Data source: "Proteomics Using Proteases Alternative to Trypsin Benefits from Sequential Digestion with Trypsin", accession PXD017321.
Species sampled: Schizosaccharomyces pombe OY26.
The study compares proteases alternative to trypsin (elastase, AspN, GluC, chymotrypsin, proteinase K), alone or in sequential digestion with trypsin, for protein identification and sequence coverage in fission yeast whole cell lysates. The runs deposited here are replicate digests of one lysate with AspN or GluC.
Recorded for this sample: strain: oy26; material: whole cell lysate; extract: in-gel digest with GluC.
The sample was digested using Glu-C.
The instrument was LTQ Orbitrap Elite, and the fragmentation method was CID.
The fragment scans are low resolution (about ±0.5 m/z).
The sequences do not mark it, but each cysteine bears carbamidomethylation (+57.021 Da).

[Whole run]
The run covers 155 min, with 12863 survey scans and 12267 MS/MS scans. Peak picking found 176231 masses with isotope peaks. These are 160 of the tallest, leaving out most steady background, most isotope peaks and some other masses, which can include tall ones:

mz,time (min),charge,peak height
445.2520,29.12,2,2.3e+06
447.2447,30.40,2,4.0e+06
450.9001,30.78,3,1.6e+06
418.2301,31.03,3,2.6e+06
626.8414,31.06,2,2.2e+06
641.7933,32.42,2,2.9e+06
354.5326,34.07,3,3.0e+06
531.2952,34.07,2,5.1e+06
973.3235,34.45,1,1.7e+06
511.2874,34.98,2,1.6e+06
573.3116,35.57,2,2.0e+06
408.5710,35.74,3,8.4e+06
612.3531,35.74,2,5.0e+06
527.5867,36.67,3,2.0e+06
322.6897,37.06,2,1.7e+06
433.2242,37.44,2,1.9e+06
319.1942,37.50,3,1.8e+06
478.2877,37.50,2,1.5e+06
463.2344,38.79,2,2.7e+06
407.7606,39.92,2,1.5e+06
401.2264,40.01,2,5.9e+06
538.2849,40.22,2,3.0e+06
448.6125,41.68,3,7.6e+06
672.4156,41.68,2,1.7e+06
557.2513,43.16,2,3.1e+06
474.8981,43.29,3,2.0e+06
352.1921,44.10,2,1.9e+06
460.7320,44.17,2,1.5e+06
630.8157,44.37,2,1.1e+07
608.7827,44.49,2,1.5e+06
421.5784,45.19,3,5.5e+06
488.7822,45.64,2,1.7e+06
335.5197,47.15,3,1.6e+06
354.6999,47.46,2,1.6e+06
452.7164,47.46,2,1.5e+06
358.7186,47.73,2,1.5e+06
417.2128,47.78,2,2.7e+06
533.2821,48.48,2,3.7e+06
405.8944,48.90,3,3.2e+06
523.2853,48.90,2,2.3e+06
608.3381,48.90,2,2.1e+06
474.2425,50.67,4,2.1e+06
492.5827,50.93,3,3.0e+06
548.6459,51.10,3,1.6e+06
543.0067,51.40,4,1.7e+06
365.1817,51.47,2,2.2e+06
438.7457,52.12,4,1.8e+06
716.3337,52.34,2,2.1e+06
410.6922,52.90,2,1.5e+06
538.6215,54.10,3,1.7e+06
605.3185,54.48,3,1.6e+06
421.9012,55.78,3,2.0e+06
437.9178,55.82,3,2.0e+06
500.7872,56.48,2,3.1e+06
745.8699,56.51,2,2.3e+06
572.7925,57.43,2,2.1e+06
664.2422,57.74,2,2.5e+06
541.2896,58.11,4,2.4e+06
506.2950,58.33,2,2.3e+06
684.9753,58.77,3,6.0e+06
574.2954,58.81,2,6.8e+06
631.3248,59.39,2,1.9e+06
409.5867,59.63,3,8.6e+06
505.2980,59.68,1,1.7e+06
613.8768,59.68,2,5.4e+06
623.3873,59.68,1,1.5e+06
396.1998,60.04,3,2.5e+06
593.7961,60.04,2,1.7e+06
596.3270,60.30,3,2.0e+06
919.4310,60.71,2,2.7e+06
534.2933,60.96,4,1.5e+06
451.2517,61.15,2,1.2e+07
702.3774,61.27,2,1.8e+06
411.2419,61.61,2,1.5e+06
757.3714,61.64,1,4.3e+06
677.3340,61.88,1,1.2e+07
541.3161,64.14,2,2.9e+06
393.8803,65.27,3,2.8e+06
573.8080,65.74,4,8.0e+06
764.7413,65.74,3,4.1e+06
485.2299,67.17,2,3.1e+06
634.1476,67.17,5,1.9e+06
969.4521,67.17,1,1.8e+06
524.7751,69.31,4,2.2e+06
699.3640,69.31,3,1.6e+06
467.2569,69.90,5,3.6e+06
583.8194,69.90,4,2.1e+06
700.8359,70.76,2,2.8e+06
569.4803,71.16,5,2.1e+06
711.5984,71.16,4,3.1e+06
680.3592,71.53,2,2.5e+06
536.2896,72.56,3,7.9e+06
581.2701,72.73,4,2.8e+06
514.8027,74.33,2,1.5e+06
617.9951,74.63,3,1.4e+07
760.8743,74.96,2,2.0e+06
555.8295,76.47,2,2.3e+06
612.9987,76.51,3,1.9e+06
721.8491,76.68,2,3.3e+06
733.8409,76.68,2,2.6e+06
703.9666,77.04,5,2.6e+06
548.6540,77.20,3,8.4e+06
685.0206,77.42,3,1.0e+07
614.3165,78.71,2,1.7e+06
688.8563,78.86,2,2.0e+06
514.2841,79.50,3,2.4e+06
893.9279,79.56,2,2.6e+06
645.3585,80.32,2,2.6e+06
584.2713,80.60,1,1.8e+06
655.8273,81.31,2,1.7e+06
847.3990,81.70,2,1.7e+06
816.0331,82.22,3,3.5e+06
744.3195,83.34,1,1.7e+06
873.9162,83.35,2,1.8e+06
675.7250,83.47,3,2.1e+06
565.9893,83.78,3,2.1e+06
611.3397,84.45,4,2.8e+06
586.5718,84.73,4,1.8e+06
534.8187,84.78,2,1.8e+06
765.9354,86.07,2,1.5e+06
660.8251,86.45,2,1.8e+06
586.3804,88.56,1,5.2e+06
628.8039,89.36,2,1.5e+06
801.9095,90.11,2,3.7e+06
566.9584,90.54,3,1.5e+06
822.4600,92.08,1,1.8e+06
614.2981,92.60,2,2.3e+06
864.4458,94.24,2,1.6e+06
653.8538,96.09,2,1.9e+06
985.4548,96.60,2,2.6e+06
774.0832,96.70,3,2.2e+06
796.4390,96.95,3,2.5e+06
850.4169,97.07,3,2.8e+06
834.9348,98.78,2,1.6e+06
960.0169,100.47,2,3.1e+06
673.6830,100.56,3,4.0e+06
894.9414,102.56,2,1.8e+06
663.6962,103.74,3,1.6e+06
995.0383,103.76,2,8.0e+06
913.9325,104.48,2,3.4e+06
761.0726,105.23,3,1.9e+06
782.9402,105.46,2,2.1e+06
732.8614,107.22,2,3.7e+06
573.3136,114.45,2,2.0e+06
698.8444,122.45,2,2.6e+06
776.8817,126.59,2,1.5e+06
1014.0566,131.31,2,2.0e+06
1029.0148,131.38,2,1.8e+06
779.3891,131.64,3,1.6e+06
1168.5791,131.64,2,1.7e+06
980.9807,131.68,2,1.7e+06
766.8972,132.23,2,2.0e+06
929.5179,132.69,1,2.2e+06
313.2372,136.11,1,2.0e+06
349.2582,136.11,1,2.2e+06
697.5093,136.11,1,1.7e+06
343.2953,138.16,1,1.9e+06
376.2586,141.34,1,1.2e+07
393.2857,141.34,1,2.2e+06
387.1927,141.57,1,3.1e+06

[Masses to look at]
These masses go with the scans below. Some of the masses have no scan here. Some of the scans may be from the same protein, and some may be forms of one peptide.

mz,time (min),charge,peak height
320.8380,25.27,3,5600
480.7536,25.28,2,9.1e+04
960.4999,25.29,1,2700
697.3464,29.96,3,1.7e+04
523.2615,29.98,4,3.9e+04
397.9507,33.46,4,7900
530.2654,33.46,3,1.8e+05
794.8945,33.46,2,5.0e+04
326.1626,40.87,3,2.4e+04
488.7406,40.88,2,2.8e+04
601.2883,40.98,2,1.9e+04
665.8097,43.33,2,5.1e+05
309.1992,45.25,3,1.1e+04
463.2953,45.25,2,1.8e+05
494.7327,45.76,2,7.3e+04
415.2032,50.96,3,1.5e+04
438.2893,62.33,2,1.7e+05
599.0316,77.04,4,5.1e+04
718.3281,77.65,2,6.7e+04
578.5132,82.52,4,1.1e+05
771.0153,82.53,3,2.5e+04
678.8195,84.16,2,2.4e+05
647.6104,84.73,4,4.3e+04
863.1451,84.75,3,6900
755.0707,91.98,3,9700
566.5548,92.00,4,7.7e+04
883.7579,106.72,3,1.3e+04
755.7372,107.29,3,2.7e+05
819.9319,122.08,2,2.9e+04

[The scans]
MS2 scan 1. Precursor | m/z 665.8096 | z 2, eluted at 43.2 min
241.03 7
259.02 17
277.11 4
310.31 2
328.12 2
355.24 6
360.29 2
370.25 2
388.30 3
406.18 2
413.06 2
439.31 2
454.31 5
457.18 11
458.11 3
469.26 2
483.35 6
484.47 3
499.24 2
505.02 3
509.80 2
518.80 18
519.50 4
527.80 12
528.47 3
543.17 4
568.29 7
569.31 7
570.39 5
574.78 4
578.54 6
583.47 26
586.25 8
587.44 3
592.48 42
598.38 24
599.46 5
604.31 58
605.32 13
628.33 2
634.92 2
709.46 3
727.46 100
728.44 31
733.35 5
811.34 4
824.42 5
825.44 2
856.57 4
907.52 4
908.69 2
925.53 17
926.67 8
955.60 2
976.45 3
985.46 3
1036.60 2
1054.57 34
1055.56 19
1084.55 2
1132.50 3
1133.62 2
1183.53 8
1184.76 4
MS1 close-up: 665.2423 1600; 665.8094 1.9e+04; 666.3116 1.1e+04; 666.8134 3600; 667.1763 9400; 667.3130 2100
Peaks accounted for: [(277.11, "y2+"), (355.24, "b3+"), (406.18, "y3+"), (483.35, "b5+"), (484.47, "b5+ iso1"), (518.80, "b10-H2O++"), (527.80, "b10++"), (583.47, "b11-H2O++"), (586.25, "y5-H2O+"), (587.44, "y5-H2O+ iso1"), (592.48, "b11++"), (598.38, "b6+"), (599.46, "b6+ iso1"), (604.31, "y5+"), (605.32, "y5+ iso1"), (709.46, "b7-H2O+"), (727.46, "b7+"), (728.44, "b7+ iso1"), (733.35, "y6+"), (824.42, "b8+"), (825.44, "b8+ iso1"), (907.52, "b9-H2O+"), (908.69, "b9-H2O+ iso1"), (925.53, "b9+"), (926.67, "b9+ iso1"), (976.45, "y9+"), (1036.60, "b10-H2O+"), (1054.57, "b10+"), (1055.56, "b10+ iso1"), (1132.50, "y10+"), (1133.62, "y10+ iso1"), (1183.53, "b11+")]
Sequence: VVRGADEPTEEE
Certainty: secure, 99%

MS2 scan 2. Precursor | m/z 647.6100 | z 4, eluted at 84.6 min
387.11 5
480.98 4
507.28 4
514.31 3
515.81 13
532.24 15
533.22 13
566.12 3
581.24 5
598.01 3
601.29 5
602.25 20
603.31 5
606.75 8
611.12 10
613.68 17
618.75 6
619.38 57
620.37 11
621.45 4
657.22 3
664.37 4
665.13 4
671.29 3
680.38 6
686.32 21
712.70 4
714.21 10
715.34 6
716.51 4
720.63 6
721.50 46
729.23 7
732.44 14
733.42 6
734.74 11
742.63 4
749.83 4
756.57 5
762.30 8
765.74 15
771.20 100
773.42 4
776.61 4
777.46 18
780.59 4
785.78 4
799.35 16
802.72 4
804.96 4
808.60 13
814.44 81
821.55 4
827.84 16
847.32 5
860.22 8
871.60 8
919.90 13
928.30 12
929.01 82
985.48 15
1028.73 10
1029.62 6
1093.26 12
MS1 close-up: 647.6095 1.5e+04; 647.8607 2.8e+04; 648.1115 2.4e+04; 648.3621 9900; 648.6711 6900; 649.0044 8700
Peaks accounted for: [(532.24, "y4+"), (601.29, "y5-H2O+"), (602.25, "y5-NH3+"), (603.31, "y5-NH3+ iso1"), (619.38, "y5+"), (620.37, "y5+ iso1"), (686.32, "b20+++"), (732.44, "y6+"), (733.42, "y6+ iso1"), (799.35, "b15++"), (814.44, "b23+++"), (827.84, "b16++"), (847.32, "y7+"), (919.90, "b18-H2O++ or b18-NH3++"), (929.01, "b18++"), (985.48, "b19++"), (1028.73, "b20++")]
Sequence: TLQNLRKVVAIGFVGGSDLSKQQE
Certainty: secure, 99%

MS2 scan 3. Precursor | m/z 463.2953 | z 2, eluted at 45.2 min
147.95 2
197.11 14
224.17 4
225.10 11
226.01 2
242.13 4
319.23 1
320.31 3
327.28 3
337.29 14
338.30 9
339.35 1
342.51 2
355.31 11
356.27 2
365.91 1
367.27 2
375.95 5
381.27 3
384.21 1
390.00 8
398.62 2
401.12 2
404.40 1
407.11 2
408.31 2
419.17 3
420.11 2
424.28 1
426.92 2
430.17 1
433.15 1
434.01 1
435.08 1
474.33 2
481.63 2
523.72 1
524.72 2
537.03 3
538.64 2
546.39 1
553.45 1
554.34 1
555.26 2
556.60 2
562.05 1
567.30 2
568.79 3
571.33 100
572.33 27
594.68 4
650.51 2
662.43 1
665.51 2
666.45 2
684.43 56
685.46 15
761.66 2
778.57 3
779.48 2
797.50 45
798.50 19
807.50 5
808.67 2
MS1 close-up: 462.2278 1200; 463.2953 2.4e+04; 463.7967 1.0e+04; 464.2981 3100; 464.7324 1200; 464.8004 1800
Peaks accounted for: [(224.17, "b2-H2O+"), (225.10, "b2-NH3+"), (242.13, "b2+"), (327.28, "a3+"), (337.29, "b3-H2O+"), (355.31, "b3+"), (356.27, "b3+ iso1"), (390.00, "b7++"), (571.33, "y5+"), (572.33, "y5+ iso1"), (684.43, "y6+"), (685.46, "y6+ iso1"), (778.57, "b7+"), (797.50, "y7+"), (798.50, "y7+ iso1")]
Sequence: KLIPRAVE
Certainty: secure, 99%

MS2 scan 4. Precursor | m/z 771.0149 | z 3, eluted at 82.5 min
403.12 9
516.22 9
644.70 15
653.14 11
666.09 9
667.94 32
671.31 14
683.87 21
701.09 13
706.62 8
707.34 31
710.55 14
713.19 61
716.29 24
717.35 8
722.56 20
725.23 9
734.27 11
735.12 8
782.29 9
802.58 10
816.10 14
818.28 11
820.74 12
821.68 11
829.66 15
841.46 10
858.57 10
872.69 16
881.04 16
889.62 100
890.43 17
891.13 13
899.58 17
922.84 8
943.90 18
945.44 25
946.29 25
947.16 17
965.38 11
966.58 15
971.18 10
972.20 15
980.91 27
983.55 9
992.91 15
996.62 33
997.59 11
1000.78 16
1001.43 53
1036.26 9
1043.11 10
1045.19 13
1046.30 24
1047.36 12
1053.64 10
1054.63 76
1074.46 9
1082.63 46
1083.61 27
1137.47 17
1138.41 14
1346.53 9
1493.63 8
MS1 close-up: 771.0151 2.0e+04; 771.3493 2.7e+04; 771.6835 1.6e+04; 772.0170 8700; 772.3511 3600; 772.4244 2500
Peaks accounted for: [(403.12, "b4-H2O+"), (516.22, "b5-H2O+"), (667.94, "b18+++"), (671.31, "b6+"), (683.87, "b12++"), (782.29, "y7+"), (818.28, "b7+"), (829.66, "b14++"), (889.62, "y15++"), (943.90, "b17++"), (945.44, "y8+"), (946.29, "y16++"), (965.38, "b8+"), (996.62, "y17++"), (1001.43, "b18++"), (1046.30, "y9+"), (1047.36, "y9+ iso1"), (1082.63, "b19++"), (1137.47, "b10+"), (1138.41, "b10+ iso1"), (1346.53, "y12+"), (1493.63, "y13+")]
Sequence: GFDTIHFFGDKTYKGGNDYE
Certainty: secure, 99%

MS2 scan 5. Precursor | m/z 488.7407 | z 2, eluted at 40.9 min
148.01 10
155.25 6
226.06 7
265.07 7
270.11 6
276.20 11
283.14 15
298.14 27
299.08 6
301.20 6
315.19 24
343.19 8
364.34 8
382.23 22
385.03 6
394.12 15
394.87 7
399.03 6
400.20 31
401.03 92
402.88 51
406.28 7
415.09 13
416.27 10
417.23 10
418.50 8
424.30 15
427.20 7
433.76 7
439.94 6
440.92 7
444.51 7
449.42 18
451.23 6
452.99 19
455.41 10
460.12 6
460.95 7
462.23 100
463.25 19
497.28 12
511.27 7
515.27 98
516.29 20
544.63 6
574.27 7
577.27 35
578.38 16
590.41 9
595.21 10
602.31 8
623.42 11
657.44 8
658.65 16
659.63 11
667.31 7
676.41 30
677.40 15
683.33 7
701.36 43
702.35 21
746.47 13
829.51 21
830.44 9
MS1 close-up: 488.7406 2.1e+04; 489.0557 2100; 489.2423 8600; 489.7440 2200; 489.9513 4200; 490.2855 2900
Peaks accounted for: [(148.01, "y1+"), (276.20, "y2+"), (283.14, "b3-H2O+"), (301.20, "b3+"), (382.23, "b4-H2O+"), (400.20, "b4+"), (402.88, "y6++"), (462.23, "y3+"), (463.25, "y3+ iso1"), (497.28, "b5-H2O+"), (515.27, "b5+"), (516.29, "b5+ iso1"), (577.27, "y4+"), (578.38, "y4+ iso1"), (676.41, "y5+"), (677.40, "y5+ iso1"), (683.33, "b6-H2O+"), (701.36, "b6+"), (702.35, "b6+ iso1"), (829.51, "b7+"), (830.44, "b7+ iso1")]
Sequence: GDKVDWKE
Certainty: secure, 99%

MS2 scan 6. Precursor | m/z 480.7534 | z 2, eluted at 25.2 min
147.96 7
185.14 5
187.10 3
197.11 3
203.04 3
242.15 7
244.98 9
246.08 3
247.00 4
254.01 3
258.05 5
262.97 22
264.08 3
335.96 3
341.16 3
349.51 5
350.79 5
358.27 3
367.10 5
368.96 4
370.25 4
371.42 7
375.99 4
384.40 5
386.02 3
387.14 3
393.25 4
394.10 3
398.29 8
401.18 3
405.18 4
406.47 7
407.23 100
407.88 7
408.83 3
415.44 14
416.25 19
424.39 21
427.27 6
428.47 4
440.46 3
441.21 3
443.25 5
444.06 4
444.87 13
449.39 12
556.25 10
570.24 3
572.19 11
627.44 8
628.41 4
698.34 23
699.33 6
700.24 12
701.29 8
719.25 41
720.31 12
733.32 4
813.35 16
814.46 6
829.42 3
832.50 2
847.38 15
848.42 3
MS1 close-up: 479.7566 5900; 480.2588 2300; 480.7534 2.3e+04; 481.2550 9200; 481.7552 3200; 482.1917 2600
Peaks accounted for: [(147.96, "y1+"), (242.15, "b2+"), (244.98, "y2-H2O+"), (262.97, "y2+"), (370.25, "b3+"), (405.18, "y4+"), (407.23, "b8++"), (424.39, "y8++"), (427.27, "b4+"), (556.25, "b5+"), (627.44, "b6+"), (628.41, "b6+ iso1"), (698.34, "b7+"), (699.33, "b7+ iso1"), (719.25, "y7+"), (720.31, "y7+ iso1"), (813.35, "b8+"), (814.46, "b8+ iso1"), (829.42, "y8-H2O+"), (847.38, "y8+"), (848.42, "y8+ iso1")]
Sequence: IKKGEAADE
Certainty: secure, 99%

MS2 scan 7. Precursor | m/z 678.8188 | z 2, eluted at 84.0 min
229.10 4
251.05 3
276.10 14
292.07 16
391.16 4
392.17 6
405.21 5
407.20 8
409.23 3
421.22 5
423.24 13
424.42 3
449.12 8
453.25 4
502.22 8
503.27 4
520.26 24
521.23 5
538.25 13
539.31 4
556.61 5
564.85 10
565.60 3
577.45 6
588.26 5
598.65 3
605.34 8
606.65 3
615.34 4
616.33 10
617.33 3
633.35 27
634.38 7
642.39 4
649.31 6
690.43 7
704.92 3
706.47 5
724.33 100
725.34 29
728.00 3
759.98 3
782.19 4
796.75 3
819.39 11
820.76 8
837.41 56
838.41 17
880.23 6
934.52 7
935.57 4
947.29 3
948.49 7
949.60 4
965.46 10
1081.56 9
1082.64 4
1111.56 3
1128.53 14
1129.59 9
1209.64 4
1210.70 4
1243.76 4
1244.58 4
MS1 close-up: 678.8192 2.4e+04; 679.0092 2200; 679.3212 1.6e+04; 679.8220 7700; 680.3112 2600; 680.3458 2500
Peaks accounted for: [(229.10, "b2+"), (276.10, "y2+"), (392.17, "b3+"), (405.21, "y3-H2O+"), (423.24, "y3+"), (424.42, "y3+ iso1"), (502.22, "b4-H2O+"), (520.26, "b4+"), (538.25, "y4+"), (539.31, "y4+ iso1"), (564.85, "y9++"), (615.34, "b5-H2O+"), (616.33, "b5-NH3+"), (617.33, "b5-NH3+ iso1"), (633.35, "b5+"), (634.38, "b5+ iso1"), (649.31, "y5-H2O+"), (690.43, "b6+"), (724.33, "y6+"), (725.34, "y6+ iso1"), (819.39, "b7+"), (837.41, "y7+"), (838.41, "y7+ iso1"), (934.52, "b8+"), (935.57, "b8+ iso1"), (948.49, "y8-NH3+"), (949.60, "y8-NH3+ iso1"), (965.46, "y8+"), (1081.56, "b9+"), (1082.64, "b9+ iso1"), (1111.56, "y9-NH3+"), (1128.53, "y9+"), (1129.59, "y9+ iso1"), (1209.64, "b10+"), (1210.70, "b10+ iso1")]
Sequence: LDYQIGEDFKE
Certainty: secure, 99%

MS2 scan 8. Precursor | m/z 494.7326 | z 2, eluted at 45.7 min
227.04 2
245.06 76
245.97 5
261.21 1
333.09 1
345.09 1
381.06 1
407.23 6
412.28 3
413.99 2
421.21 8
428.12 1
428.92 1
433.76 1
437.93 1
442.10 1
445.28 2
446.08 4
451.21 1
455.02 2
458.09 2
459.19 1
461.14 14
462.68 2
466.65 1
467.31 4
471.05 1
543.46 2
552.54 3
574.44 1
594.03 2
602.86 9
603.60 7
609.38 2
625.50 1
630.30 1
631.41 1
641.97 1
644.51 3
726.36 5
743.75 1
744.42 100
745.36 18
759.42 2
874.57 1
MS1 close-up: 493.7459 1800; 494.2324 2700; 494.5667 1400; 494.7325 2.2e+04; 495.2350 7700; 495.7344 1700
Peaks accounted for: [(245.06, "y2+"), (421.21, "b9++"), (446.08, "b5+"), (543.46, "y5+"), (644.51, "y6+"), (726.36, "b8-H2O+"), (744.42, "b8+"), (745.36, "b8+ iso1")]
Sequence: GGDDTKGIPE
Certainty: secure, 99%

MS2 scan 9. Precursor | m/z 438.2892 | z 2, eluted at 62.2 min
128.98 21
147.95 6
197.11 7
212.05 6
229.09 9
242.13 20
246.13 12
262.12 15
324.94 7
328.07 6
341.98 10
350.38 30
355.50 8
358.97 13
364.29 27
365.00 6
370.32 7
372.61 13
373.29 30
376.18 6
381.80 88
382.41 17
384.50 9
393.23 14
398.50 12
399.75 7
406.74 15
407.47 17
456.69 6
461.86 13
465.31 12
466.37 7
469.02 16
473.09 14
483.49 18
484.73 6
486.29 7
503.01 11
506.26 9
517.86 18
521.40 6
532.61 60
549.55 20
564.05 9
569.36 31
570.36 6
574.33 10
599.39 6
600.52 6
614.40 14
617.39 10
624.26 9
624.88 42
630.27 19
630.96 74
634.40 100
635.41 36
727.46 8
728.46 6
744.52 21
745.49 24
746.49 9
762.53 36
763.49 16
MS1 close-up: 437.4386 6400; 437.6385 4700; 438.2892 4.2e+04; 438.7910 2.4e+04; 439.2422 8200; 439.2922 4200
Peaks accounted for: [(229.09, "y2-NH3+"), (242.13, "b2+"), (246.13, "y2+"), (370.32, "b3+"), (376.18, "y3-NH3+"), (381.80, "y6++"), (393.23, "y3+"), (465.31, "b4-H2O+"), (483.49, "b4+"), (506.26, "y4+"), (617.39, "y5-NH3+"), (630.27, "b5+"), (634.40, "y5+"), (635.41, "y5+ iso1"), (727.46, "b6-NH3+"), (744.52, "b6+"), (745.49, "y6-NH3+"), (746.49, "y6-NH3+ iso1"), (762.53, "y6+"), (763.49, "y6+ iso1")]
Sequence: LKKIFNI
Certainty: secure, 99%

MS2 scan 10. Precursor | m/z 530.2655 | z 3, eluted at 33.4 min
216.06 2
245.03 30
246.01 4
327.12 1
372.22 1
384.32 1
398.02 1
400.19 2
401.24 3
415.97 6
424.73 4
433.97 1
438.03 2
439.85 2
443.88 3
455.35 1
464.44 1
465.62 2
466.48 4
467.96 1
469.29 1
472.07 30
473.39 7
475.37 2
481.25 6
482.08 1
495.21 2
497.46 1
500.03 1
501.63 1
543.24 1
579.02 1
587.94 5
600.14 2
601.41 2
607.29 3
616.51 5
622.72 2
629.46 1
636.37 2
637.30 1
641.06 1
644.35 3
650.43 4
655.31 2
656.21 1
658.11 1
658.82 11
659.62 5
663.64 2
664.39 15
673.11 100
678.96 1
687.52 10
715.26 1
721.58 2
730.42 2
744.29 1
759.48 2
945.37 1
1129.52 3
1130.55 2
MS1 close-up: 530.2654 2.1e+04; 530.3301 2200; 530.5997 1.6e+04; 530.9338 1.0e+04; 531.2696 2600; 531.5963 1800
Peaks accounted for: [(245.03, "y2+"), (415.97, "b8++"), (466.48, "y9++"), (472.07, "b4+"), (473.39, "b9++"), (587.94, "b11++"), (607.29, "b12-H2O++"), (616.51, "b12++"), (644.35, "y6+"), (673.11, "b13++"), (687.52, "y13++"), (759.48, "y7+")]
Sequence: SKKQEGGDDTKGIPE
Certainty: secure, 99%

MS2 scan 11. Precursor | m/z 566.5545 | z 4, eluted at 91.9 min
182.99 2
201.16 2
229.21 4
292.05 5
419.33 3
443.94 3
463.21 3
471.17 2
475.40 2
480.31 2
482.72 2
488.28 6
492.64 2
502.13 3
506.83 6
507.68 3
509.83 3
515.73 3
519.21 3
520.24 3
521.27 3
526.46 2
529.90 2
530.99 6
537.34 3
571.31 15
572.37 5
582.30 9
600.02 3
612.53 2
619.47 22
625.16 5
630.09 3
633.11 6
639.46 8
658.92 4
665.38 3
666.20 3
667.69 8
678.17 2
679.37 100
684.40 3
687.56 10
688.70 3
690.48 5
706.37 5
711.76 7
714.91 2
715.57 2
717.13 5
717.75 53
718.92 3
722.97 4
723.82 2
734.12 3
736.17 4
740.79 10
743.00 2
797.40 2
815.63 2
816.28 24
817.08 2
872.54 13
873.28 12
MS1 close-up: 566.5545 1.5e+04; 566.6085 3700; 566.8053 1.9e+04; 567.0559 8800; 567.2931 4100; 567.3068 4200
Relative to scan 3, this peptide measures about 1337.61 Da heavier. Shared peaks include that scan's y5+, y6+ and y7+.
Peaks accounted for: [(520.24, "b4+"), (571.31, "y5+"), (572.37, "y5+ iso1"), (582.30, "y15+++"), (679.37, "y17+++"), (684.40, "y6+"), (690.48, "b6+"), (717.75, "y18+++"), (722.97, "y12++"), (797.40, "y7+"), (816.28, "y14++"), (872.54, "y15++")]
Sequence: LDYQIGEDFKEKLIPRAVE
Certainty: secure, 99%

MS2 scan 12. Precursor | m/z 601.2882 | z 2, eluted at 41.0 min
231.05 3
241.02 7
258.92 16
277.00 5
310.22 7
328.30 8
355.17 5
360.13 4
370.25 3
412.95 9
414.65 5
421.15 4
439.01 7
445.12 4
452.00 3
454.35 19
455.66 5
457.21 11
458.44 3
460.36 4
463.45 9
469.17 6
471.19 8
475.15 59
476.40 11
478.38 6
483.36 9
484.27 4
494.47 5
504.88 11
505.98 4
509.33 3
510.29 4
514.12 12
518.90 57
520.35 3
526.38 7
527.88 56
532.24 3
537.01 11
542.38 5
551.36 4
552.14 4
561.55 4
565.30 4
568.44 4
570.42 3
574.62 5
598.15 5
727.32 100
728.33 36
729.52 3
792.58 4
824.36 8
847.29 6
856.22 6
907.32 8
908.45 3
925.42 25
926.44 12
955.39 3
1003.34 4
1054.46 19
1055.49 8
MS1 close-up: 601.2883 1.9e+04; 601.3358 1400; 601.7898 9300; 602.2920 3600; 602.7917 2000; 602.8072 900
Against scan 1, this peptide measures about 129.04 Da lighter. The peaks in common include that scan's b3+, b5+, b7+, b8+, b9+, b10+, b10++ and y2+. Moved by the same mass: scan 1's y5+ to 475.15 (y4+ here), y9+ to 847.29 (y8+ here), y10+ to 1003.34 (y9+ here).
Peaks accounted for: [(277.00, "y2+"), (355.17, "b3+"), (360.13, "y3-H2O+"), (412.95, "b8++"), (454.35, "b9-H2O++"), (457.21, "y4-H2O+"), (463.45, "b9++"), (475.15, "y4+"), (483.36, "b5+"), (484.27, "b5+ iso1"), (518.90, "b10-H2O++"), (527.88, "b10++"), (727.32, "b7+"), (728.33, "b7+ iso1"), (824.36, "b8+"), (847.29, "y8+"), (907.32, "b9-H2O+"), (925.42, "b9+"), (926.44, "b9+ iso1"), (1003.34, "y9+"), (1054.46, "b10+"), (1055.49, "b10+ iso1")]
Sequence: VVRGADEPTEE
Certainty: secure, 99%

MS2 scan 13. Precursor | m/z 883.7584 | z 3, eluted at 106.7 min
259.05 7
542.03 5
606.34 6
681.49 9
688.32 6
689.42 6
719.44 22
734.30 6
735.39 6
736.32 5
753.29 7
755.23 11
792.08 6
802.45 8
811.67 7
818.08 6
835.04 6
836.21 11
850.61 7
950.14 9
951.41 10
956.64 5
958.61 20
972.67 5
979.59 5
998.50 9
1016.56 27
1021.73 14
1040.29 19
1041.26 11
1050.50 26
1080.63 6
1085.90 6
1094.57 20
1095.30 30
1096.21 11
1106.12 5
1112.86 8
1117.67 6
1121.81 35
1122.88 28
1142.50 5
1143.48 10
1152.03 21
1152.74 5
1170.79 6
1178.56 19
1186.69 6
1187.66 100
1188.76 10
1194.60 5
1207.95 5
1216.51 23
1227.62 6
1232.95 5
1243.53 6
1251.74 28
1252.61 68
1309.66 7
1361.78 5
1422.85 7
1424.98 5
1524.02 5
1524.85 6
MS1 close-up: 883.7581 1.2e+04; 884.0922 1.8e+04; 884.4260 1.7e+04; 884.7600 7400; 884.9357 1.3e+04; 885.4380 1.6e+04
Peaks accounted for: [(259.05, "y2-H2O+"), (688.32, "b6-H2O+"), (689.42, "b6-NH3+"), (734.30, "y5+"), (836.21, "b7-NH3+"), (958.61, "b16++"), (972.67, "y15++"), (998.50, "y7+"), (1040.29, "b17++"), (1050.50, "b9-H2O+"), (1094.57, "y17++"), (1121.81, "b18++"), (1152.03, "y18++"), (1216.51, "y19++"), (1227.62, "y9+"), (1251.74, "y20++ or b20++"), (1309.66, "b11+"), (1422.85, "b12+")]
Sequence: FAENPFFTNKILTKTYYYMEE
Certainty: secure, 99%

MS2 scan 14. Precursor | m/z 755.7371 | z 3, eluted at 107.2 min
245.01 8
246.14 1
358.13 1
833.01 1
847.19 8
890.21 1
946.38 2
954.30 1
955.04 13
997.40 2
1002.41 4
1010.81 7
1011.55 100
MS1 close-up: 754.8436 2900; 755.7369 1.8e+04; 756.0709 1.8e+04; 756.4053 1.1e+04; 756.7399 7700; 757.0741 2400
Peaks accounted for: [(245.01, "y2+"), (358.13, "y3+"), (946.38, "y9+"), (1011.55, "b20++")]
Sequence: AIDGKLGSLLHLTSEGVSELPE
Certainty: uncertain, 60%
Alternative assignments: something unlisted (uncertain, 40%)

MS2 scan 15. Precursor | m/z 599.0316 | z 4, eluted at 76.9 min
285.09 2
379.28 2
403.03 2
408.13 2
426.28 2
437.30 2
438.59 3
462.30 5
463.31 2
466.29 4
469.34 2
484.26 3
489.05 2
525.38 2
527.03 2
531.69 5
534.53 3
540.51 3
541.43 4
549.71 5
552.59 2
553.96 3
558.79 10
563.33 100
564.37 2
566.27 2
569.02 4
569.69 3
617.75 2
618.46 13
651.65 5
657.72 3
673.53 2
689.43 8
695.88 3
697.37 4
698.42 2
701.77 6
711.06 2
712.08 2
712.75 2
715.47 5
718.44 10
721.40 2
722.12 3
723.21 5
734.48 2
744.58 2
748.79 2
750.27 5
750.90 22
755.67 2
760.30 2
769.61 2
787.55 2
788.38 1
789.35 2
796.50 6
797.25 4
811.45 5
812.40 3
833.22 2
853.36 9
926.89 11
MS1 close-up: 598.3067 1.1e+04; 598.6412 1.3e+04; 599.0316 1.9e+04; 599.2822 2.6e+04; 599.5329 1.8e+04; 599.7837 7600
Peaks accounted for: [(462.30, "y3+"), (463.31, "y3+ iso1"), (563.33, "y14-H2O+++ or y14-NH3+++"), (689.43, "b7+"), (718.44, "y18+++"), (796.50, "y13++"), (853.36, "y14++"), (926.89, "y15++")]
Sequence: SGPSNVFLYDHAEGDKVDWKE
Certainty: secure, 99%

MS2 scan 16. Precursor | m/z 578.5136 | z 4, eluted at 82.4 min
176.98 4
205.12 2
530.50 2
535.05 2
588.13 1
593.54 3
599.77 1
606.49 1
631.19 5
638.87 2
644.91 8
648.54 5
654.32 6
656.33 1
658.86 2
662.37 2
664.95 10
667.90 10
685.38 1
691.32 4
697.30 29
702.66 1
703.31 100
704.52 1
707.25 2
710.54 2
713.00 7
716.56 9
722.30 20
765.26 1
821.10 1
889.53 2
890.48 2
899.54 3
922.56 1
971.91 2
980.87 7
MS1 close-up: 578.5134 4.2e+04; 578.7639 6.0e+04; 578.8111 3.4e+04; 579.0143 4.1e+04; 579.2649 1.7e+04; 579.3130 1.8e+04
Peaks accounted for: [(176.98, "a2+"), (205.12, "b2+"), (593.54, "y15+++"), (631.19, "y16+++"), (654.32, "y6+"), (664.95, "y17+++ or y12-H2O++"), (667.90, "b18+++"), (697.30, "y18-H2O+++"), (703.31, "y18+++"), (722.30, "b19+++"), (889.53, "y15++")]
Sequence: GFDTIHFFGDKTYKGGNDYE
Certainty: secure, 98%

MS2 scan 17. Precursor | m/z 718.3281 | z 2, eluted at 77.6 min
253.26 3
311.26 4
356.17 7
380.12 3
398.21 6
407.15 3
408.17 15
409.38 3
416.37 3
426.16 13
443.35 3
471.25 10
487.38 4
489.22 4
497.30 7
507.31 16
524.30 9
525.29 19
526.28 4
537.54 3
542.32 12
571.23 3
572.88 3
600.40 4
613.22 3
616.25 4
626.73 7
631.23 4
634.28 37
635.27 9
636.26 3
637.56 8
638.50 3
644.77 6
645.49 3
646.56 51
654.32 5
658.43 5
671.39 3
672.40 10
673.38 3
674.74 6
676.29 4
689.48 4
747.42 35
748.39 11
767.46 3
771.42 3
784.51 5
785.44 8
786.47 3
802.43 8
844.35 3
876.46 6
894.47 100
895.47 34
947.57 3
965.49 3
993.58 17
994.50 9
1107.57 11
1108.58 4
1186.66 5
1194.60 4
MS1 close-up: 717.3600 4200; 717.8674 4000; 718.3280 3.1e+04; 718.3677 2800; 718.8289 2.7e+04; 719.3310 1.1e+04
Peaks accounted for: [(311.26, "b4-H2O+"), (356.17, "y3+"), (426.16, "b5-NH3+"), (443.35, "b5+"), (471.25, "y4+"), (497.30, "y8++"), (524.30, "b6-H2O+"), (525.29, "b6-NH3+"), (526.28, "b6-NH3+ iso1"), (542.32, "b6+"), (616.25, "y5-H2O+"), (634.28, "y5+"), (635.27, "y5+ iso1"), (637.56, "y11-H2O++"), (646.56, "y11++"), (671.39, "b7-H2O+"), (672.40, "b7-NH3+"), (673.38, "b7-NH3+ iso1"), (689.48, "b7+"), (747.42, "y6+"), (748.39, "y6+ iso1"), (784.51, "b8-H2O+"), (785.44, "b8-NH3+"), (786.47, "b8-NH3+ iso1"), (802.43, "b8+"), (876.46, "y7-H2O+"), (894.47, "y7+"), (895.47, "y7+ iso1"), (947.57, "b9-H2O+"), (965.49, "b9+"), (993.58, "y8+"), (994.50, "y8+ iso1"), (1107.57, "y9+"), (1108.58, "y9+ iso1"), (1194.60, "y10+")]
Sequence: SGPSNVFLYDHAE
Certainty: secure, 99%

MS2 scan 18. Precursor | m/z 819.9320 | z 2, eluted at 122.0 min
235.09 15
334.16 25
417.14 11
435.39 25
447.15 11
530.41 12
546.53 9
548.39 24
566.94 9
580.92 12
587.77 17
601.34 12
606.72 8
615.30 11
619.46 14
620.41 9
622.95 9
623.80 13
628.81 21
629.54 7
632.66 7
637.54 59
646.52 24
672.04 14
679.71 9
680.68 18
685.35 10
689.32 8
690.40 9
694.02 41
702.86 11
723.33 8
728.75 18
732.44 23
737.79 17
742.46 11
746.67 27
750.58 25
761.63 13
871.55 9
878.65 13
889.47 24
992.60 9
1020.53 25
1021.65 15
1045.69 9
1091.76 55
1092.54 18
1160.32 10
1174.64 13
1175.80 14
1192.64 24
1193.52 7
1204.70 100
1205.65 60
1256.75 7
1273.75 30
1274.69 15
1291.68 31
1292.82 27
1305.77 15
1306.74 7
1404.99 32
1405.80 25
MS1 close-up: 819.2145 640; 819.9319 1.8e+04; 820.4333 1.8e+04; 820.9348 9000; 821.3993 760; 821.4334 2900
Peaks accounted for: [(235.09, "y2+"), (334.16, "b2+"), (435.39, "y4+"), (447.15, "b3+"), (530.41, "b4-H2O+ or y5-H2O+"), (546.53, "y10++ or b9++"), (548.39, "y5+ or b4+"), (601.34, "b5-H2O+"), (619.46, "b5+"), (629.54, "y6-H2O+"), (637.54, "b11-H2O++"), (732.44, "b6-H2O+"), (746.67, "y13++ or b13++"), (750.58, "b6+"), (761.63, "y7+"), (871.55, "y8-H2O+"), (878.65, "b7+"), (889.47, "y8+"), (992.60, "b8+"), (1020.53, "y9+"), (1021.65, "y9+ iso1"), (1091.76, "y10+"), (1174.64, "y11-H2O+"), (1192.64, "y11+"), (1193.52, "y11+ iso1"), (1204.70, "b10+"), (1205.65, "b10+ iso1"), (1273.75, "b11-H2O+"), (1274.69, "b11-H2O+ iso1"), (1291.68, "b11+"), (1292.82, "b11+ iso1"), (1305.77, "y12+"), (1306.74, "y12+ iso1"), (1404.99, "b12+"), (1405.80, "b12+ iso1")]
Sequence: FWLTAMKNVLSLSE
Certainty: secure, 99%

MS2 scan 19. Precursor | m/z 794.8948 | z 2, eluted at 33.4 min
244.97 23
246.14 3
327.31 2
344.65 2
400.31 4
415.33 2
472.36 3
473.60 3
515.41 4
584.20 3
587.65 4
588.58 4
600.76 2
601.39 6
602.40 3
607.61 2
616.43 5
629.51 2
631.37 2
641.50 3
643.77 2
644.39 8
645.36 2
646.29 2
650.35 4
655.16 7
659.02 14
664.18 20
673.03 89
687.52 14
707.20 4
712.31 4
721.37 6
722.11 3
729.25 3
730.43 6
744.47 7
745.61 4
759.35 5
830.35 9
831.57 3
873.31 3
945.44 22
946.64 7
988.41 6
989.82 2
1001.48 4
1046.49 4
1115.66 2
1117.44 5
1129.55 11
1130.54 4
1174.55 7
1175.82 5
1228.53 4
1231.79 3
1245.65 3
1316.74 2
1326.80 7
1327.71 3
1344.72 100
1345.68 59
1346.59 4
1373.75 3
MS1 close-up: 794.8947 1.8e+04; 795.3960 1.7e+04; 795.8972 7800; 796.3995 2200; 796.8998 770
Same neutral mass as scan 10, at another charge and at about the same time. Recurring here: that scan's b4+, b13++, y2+, y6+, y7+ and y13++.
Peaks accounted for: [(244.97, "y2+"), (327.31, "b3-NH3+"), (415.33, "y4+"), (472.36, "b4+"), (584.20, "b5-NH3+"), (601.39, "b5+"), (602.40, "b5+ iso1"), (644.39, "y6+"), (645.36, "y6+ iso1"), (673.03, "b13++"), (687.52, "y13++"), (759.35, "y7+"), (830.35, "b8+"), (945.44, "b9+"), (946.64, "b9+ iso1"), (988.41, "y10+"), (1046.49, "b10+"), (1117.44, "y11+"), (1174.55, "b11+"), (1228.53, "y12-NH3+"), (1245.65, "y12+"), (1344.72, "b13+"), (1345.68, "b13+ iso1"), (1373.75, "y13+")]
Sequence: SKKQEGGDDTKGIPE
Certainty: secure, 99%

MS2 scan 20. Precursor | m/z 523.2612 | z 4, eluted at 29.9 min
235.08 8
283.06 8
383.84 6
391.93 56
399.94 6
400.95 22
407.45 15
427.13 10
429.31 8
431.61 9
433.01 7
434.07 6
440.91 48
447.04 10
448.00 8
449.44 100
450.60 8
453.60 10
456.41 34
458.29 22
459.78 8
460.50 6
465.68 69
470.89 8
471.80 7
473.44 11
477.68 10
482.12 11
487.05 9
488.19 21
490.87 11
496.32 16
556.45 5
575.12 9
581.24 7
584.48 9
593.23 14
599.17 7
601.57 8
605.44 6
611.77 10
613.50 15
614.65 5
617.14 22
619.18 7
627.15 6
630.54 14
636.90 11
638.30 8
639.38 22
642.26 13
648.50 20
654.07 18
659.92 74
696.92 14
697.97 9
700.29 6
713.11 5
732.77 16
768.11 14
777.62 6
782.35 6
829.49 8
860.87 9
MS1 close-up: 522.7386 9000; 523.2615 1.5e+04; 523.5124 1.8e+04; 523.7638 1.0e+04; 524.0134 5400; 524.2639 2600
Peaks accounted for: [(235.08, "y2+"), (407.45, "b8++"), (556.45, "b5+"), (575.12, "y10++"), (593.23, "b11++"), (617.14, "y17+++"), (639.38, "y11++"), (648.50, "b12-H2O++ or b18+++"), (659.92, "y18+++"), (696.92, "y12++"), (768.11, "y14++"), (860.87, "y16++")]
Sequence: IKKGEAADENEKKEPTSSE
Certainty: secure, 99%

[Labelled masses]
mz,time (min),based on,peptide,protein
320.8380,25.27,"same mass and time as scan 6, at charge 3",IKKGEAADE,SPCC364.06
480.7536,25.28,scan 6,IKKGEAADE,SPCC364.06
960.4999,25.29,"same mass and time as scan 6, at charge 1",IKKGEAADE,SPCC364.06
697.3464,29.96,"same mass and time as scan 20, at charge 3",IKKGEAADENEKKEPTSSE,SPCC364.06
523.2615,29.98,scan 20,IKKGEAADENEKKEPTSSE,SPCC364.06
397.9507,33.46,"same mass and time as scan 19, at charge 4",SKKQEGGDDTKGIPE,SPCC364.06
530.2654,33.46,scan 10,SKKQEGGDDTKGIPE,SPCC364.06
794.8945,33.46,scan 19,SKKQEGGDDTKGIPE,SPCC364.06
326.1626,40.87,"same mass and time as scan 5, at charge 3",GDKVDWKE,SPCC364.06
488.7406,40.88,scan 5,GDKVDWKE,SPCC364.06
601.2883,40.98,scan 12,VVRGADEPTEE,SPCC364.06
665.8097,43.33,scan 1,VVRGADEPTEEE,SPCC364.06
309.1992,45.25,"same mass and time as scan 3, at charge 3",KLIPRAVE,SPCC364.06
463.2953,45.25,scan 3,KLIPRAVE,SPCC364.06
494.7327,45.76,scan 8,GGDDTKGIPE,SPCC364.06
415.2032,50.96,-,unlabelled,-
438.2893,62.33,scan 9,LKKIFNI,pmm1
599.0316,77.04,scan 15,SGPSNVFLYDHAEGDKVDWKE,SPCC364.06
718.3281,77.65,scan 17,SGPSNVFLYDHAE,SPCC364.06
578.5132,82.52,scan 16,GFDTIHFFGDKTYKGGNDYE,pmm1
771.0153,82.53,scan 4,GFDTIHFFGDKTYKGGNDYE,pmm1
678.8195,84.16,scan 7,LDYQIGEDFKE,SPCC364.06
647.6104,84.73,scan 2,TLQNLRKVVAIGFVGGSDLSKQQE,pmm1
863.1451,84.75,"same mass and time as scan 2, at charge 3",TLQNLRKVVAIGFVGGSDLSKQQE,pmm1
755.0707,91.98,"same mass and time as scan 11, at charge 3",LDYQIGEDFKEKLIPRAVE,SPCC364.06
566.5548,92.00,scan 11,LDYQIGEDFKEKLIPRAVE,SPCC364.06
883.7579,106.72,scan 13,FAENPFFTNKILTKTYYYMEE,SPCC364.06
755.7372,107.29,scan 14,AIDGKLGSLLHLTSEGVSELPE (uncertain),"SPCC364.06, if the peptide is right"
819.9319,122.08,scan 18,FWLTAMKNVLSLSE,SPCC364.06

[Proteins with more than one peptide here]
- Scans 1, 3, 5, 6, 7, 8, 10, 11, 12, 13, 15, 17, 18, 19 and 20: 14 peptides of Putative nucleosome assembly protein C364.06 (SPCC364.06, O59797). These scans cover residues 121-180, 212-253 and 314-332 of its 393 residues. Scan 14 may belong here too.
- Scans 2, 4, 9 and 16: 3 peptides of Phosphomannomutase (pmm1, Q9UTJ2). These scans cover residues 38-61, 210-229 and 251-257 of its 257 residues.